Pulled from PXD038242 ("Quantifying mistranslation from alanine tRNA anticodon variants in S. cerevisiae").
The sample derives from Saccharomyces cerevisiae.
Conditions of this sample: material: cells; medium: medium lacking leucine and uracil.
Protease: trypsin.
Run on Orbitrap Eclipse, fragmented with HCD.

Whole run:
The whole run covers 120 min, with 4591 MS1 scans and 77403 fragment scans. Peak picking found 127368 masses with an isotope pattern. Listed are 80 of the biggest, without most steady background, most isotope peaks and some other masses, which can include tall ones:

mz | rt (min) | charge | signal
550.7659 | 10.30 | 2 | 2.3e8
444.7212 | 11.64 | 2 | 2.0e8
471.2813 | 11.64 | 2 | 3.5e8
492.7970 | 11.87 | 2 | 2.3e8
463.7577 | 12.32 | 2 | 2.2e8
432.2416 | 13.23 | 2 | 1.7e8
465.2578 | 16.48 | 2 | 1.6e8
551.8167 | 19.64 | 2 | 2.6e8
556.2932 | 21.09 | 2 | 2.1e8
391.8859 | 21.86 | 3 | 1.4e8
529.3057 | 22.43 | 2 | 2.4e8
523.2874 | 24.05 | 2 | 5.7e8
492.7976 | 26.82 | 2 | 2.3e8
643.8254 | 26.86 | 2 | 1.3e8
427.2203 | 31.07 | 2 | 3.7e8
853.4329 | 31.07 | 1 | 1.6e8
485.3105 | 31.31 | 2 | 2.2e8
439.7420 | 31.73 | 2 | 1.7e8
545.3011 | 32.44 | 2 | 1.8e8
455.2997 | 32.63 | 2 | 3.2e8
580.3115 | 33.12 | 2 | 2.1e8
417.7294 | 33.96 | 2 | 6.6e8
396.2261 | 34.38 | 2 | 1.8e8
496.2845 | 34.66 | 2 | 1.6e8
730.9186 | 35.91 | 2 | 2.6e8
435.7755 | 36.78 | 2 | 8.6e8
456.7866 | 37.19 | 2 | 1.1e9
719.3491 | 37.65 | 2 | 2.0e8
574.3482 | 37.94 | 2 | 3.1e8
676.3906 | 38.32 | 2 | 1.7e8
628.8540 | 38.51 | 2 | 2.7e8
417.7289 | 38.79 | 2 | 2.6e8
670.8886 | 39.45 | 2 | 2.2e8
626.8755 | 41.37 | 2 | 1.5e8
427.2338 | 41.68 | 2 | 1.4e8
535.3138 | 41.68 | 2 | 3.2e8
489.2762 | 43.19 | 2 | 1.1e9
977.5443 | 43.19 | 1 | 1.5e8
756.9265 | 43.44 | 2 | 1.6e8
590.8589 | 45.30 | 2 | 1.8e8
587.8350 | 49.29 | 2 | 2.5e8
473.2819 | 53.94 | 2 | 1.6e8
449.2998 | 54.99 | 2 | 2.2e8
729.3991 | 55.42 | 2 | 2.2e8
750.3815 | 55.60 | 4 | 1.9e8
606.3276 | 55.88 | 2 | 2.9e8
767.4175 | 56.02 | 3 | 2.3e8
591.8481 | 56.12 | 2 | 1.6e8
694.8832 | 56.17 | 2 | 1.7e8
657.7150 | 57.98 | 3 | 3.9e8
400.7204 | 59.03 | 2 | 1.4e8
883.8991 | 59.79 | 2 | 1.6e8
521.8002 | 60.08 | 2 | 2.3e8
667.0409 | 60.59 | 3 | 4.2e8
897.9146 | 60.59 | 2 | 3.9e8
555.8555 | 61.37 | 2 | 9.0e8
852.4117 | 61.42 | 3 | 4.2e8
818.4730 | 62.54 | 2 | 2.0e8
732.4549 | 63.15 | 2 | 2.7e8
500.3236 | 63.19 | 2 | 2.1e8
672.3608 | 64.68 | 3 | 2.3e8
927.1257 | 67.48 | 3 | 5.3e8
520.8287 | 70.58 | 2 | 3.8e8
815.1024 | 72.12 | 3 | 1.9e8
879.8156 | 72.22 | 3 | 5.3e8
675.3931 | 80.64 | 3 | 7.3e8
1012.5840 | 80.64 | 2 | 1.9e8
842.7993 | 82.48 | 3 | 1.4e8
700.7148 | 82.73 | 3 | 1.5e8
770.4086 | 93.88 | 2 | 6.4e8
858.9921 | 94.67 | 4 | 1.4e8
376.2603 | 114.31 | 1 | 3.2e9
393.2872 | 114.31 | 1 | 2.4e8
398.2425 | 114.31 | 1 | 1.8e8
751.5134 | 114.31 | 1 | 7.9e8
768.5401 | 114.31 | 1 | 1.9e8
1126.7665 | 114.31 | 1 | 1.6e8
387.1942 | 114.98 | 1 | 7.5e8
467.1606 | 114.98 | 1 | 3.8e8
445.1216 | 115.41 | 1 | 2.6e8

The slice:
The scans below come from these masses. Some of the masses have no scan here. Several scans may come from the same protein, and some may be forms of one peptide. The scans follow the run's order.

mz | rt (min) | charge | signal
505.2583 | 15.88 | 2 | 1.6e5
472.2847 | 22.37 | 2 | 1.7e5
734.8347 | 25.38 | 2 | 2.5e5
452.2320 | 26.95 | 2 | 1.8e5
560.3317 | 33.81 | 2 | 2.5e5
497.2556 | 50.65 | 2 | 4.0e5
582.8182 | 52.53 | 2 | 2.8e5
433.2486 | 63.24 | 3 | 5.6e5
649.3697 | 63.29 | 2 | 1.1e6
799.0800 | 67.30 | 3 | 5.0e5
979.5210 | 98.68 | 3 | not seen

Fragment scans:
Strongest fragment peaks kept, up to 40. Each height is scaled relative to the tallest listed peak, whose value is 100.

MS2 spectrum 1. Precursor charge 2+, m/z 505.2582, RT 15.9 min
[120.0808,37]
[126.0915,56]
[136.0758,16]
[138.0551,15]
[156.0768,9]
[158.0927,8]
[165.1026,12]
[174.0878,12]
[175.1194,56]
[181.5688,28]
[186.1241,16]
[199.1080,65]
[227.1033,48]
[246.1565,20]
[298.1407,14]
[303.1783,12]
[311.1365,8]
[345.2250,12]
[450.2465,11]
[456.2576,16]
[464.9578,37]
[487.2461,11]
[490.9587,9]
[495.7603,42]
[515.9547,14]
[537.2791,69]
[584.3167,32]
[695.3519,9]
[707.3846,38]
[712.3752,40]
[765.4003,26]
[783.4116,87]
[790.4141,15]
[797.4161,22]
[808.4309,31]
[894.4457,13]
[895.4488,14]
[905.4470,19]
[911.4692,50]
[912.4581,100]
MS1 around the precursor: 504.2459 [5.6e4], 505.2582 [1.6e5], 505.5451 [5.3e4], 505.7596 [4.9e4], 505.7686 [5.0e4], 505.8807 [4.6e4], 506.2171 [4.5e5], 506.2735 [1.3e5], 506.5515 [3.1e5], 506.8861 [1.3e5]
Sequence: NSTK[Acetyl]SFQR, probability 0.99
Peaks accounted for: F immonium 120.0808, K(ac)-NH3 immonium 126.0915, y1-NH3 158.0927, a2 174.0878, y1 175.1194, y2 303.1783, y3 450.2465, y4 537.2791, y5 707.3846, y6 808.4309

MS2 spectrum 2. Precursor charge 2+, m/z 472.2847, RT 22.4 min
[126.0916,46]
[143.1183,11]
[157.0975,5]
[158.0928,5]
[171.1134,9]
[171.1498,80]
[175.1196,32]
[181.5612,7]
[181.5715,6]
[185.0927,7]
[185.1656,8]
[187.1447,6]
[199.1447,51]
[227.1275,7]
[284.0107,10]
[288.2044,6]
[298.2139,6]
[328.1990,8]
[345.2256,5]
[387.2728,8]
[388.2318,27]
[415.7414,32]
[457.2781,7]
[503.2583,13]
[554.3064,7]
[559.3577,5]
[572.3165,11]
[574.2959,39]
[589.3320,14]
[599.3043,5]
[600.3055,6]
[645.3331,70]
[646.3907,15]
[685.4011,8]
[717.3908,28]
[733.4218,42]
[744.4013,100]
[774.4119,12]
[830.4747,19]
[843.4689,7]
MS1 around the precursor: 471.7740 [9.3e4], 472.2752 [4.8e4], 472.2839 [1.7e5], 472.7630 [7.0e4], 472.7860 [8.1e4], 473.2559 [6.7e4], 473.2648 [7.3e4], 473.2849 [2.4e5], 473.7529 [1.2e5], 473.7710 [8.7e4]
Sequence: IPSSTIK[Acetyl]R, probability 0.98
Peaks accounted for: K(ac)-NH3 immonium 126.0916, K(ac) immonium 143.1183, y1-NH3 158.0928, y1 175.1196, y2-NH3 328.1990, y2 345.2256, y7++ 415.7414, y4 559.3577, y5 646.3907, y6 733.4218, y7 830.4747
Likely interfering peptide: VVVAADVNR [z=2] - b2 199.1447, b3 298.2139, y3 388.2318, y4 503.2583, y5 574.2959, y6 645.3331, y7 744.4013, y8 843.4689

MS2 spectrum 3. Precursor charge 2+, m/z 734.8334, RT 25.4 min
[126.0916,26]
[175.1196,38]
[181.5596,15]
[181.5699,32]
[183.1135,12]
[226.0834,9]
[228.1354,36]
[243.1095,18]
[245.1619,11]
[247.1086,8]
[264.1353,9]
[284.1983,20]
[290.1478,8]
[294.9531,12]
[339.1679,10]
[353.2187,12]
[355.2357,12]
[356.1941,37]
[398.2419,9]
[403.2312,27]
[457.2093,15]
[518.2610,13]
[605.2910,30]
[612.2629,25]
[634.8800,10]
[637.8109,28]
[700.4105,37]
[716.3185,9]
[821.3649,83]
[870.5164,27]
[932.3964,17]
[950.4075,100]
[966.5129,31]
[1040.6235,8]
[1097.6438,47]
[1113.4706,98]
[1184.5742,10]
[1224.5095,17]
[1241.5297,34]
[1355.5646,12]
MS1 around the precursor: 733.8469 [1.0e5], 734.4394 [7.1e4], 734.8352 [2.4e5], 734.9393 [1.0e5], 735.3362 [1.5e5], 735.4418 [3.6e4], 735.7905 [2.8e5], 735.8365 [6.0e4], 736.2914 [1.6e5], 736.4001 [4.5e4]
Sequence: INQYESESDLDR, probability 0.99
Peaks accounted for: y1 175.1196, b2 228.1354, internal NQ 243.1095, y2 290.1478, b3-NH3 339.1679, b3 356.1941, y3 403.2312, y4 518.2610, y5 605.2910, y10-H2O++ 612.2629, y6-H2O 716.3185, y7 821.3649, y8-H2O 932.3964, y8 950.4075, y9 1113.4706, y10-NH3 1224.5095, y10 1241.5297, y11 1355.5646

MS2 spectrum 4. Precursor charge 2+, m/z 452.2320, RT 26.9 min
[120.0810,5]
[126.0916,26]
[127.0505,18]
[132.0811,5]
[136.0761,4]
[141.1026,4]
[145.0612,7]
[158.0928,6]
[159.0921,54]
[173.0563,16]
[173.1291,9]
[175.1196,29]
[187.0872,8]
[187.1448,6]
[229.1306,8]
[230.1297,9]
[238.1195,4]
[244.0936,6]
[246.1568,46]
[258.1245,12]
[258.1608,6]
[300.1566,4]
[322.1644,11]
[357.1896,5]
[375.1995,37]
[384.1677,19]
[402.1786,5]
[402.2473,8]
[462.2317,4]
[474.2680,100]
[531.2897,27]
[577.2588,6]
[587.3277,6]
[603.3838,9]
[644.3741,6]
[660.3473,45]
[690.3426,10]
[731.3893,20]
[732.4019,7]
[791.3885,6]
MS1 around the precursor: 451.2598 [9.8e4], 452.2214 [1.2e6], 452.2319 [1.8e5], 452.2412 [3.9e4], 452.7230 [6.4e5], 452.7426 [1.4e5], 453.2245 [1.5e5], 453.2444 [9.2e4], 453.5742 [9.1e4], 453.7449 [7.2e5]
Sequence: GDSLENLR, probability 0.99
Peaks accounted for: a2 145.0612, y1-NH3 158.0928, b2 173.0563, y1 175.1196, y3 402.2473, y4 531.2897, y5 644.3741

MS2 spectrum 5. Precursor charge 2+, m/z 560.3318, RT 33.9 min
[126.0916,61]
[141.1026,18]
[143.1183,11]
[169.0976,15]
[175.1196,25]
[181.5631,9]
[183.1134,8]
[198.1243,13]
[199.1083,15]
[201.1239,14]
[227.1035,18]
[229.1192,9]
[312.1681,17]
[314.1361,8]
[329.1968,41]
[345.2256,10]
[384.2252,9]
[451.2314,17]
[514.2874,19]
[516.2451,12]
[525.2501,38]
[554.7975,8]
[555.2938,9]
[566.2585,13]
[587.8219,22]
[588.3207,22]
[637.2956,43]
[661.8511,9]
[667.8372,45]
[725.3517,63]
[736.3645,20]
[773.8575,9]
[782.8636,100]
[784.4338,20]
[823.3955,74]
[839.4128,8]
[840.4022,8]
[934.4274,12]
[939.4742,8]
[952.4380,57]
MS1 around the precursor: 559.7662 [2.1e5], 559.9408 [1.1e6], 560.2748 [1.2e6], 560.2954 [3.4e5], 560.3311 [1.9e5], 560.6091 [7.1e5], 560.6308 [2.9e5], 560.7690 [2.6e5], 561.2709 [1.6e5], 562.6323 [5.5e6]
Sequence: not identified

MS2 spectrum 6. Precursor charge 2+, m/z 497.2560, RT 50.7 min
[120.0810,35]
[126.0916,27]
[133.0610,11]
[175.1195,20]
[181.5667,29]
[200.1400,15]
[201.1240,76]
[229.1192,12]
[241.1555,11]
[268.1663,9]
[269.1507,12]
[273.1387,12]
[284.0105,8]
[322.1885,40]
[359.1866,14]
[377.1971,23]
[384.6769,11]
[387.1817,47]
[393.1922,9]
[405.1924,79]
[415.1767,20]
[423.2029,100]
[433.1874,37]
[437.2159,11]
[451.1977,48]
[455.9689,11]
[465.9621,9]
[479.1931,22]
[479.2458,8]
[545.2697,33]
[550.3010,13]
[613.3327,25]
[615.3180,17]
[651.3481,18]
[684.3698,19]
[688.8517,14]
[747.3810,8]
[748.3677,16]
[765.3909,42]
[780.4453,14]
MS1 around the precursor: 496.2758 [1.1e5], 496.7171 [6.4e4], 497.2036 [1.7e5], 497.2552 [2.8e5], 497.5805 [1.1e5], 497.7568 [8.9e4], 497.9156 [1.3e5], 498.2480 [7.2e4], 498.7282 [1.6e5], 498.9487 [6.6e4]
Sequence: DLNTLDFR, probability 0.99
Peaks accounted for: F immonium 120.0810, y1 175.1195, a2 201.1240, b2 229.1192, y2 322.1885, y3 437.2159, y4 550.3010, y5 651.3481, y6-H2O 747.3810, y6-NH3 748.3677, y6 765.3909

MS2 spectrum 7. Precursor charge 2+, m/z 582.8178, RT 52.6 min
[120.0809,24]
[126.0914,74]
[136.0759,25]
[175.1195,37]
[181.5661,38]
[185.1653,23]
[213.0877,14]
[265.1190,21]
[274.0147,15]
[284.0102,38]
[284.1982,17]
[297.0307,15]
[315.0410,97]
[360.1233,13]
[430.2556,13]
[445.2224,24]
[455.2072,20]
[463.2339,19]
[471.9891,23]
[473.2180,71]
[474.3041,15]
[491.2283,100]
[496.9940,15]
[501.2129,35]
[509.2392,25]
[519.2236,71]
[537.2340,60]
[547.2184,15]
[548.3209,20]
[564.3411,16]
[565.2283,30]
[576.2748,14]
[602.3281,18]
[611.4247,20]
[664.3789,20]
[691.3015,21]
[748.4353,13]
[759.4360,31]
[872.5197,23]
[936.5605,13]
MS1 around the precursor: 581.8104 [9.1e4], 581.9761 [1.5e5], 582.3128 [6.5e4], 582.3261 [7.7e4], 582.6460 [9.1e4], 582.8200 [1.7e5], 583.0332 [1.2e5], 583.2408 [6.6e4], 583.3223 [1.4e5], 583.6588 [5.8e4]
Sequence: EYLDK[Acetyl]LVSR, probability 0.90
Peaks accounted for: K(ac)-NH3 immonium 126.0914, Y immonium 136.0759, y1 175.1195, a2 265.1190, y4 474.3041, y6 759.4360, y7 872.5197

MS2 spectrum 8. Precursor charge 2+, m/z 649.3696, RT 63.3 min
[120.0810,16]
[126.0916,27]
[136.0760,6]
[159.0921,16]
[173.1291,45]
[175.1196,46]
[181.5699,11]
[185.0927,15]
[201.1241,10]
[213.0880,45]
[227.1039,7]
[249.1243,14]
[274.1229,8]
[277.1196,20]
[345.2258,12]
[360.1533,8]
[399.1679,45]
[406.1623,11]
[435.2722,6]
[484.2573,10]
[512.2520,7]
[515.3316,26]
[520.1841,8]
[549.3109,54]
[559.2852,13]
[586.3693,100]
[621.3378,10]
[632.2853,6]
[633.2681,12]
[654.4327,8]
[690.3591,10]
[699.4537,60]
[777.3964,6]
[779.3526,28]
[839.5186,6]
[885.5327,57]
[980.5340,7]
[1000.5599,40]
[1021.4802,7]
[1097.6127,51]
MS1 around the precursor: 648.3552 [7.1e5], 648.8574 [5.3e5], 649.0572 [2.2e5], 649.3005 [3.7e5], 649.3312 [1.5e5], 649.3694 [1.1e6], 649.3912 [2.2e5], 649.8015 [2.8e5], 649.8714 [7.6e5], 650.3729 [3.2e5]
Sequence: SLPDWIAK[Acetyl]K[Acetyl]R, probability 0.90
Peaks accounted for: K(ac)-NH3 immonium 126.0916, W immonium 159.0921, a2 173.1291, y1 175.1196, internal PD-CO 185.0927, b2 201.1241, internal PD 213.0880, y2 345.2258, internal PDW 399.1679, internal LPDW 512.2520, y3 515.3316, y8++ 549.3109, y4 586.3693, y5 699.4537, y6 885.5327, y7 1000.5599, y8 1097.6127

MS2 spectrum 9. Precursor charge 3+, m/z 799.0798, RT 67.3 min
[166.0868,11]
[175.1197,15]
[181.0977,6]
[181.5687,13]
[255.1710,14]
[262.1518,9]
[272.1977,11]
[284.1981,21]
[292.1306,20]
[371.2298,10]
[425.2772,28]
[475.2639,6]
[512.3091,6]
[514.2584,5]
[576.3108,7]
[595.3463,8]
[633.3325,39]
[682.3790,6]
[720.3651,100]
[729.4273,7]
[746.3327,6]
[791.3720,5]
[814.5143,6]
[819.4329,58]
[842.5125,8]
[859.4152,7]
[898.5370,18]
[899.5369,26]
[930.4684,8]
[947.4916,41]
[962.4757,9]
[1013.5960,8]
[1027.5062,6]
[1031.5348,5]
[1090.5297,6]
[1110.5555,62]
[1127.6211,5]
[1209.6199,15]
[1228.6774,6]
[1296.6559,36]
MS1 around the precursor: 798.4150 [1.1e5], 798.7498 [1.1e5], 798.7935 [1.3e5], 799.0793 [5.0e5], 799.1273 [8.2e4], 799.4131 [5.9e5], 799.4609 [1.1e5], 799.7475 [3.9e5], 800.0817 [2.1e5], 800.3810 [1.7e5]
Sequence: [Acetyl]-VLK[Acetyl]STSANDVSVYQVSGTNVSR, probability 0.99
Peaks accounted for: y1 175.1197, b2 255.1710, y2 262.1518, internal LK[Acetyl] 284.1981, internal YQ 292.1306, internal LK[Acetyl]S 371.2298, b3 425.2772, y4 475.2639, b4 512.3091, y5 576.3108, b5-H2O 595.3463, y6 633.3325, b6-H2O 682.3790, y7 720.3651, y8 819.4329, y9-NH3 930.4684, y9 947.4916, y10 1110.5555, y11 1209.6199, y12 1296.6559

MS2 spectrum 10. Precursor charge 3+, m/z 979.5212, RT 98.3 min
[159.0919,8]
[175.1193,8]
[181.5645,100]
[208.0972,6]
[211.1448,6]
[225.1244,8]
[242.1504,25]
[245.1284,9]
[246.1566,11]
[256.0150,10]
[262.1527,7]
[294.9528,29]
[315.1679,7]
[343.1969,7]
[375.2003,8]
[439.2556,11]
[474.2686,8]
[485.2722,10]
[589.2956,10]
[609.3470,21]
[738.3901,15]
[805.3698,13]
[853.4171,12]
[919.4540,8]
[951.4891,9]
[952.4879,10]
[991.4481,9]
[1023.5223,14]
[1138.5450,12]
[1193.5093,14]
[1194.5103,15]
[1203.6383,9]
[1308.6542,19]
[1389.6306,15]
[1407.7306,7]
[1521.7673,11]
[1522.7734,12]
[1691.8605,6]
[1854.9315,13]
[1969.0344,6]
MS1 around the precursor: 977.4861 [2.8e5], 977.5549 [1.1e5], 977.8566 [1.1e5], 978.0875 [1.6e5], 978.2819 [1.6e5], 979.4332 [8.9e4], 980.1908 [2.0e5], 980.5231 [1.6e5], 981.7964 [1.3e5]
Sequence: LQTSTPIVEIYK[Acetyl]NVK[Acetyl]DAVDEPLHSR, probability 0.90
Peaks accounted for: y1 175.1193, internal PI 211.1448, b2-NH3 225.1244, b2 242.1504, y2 262.1527, b3 343.1969, internal PIVE 439.2556, y5 609.3470, y6 738.3901, y7 853.4171, y15-NH3++ 919.4540, y8 952.4879, y9 1023.5223, y10 1138.5450, y20++ 1203.6383, y11 1308.6542, y12 1407.7306, y13 1521.7673, y13 iso1 1522.7734, y14 1691.8605, y15 1854.9315

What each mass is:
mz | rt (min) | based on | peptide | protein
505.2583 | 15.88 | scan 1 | NSTK[Acetyl]SFQR | FAB1
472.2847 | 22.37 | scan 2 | IPSSTIK[Acetyl]R | FAB1
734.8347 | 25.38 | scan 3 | INQYESESDLDR | FAB1
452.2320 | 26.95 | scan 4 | GDSLENLR | FAB1
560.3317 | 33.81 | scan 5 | unknown | -
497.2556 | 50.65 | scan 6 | DLNTLDFR | FAB1
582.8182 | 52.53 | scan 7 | EYLDK[Acetyl]LVSR | FAB1
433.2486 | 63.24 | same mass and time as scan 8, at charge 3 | SLPDWIAK[Acetyl]K[Acetyl]R | ENP2
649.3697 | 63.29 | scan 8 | SLPDWIAK[Acetyl]K[Acetyl]R | ENP2
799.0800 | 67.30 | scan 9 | [Acetyl]-VLK[Acetyl]STSANDVSVYQVSGTNVSR | ENP2
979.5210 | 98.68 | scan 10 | LQTSTPIVEIYK[Acetyl]NVK[Acetyl]DAVDEPLHSR | FAB1

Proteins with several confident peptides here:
- Scans 1, 2, 3, 4, 6, 7 and 10: 7 peptides of 1-phosphatidylinositol 3-phosphate 5-kinase FAB1 (FAB1, P34756). These scans cover residues 123-130, 667-674, 835-842, 913-921, 1022-1029, 1120-1131 and 1687-1711 of its 2278 residues.
- Scans 8 and 9: 2 peptides of Ribosome biogenesis protein ENP2 (ENP2, P48234). These scans cover residues 2-33 of its 707 residues.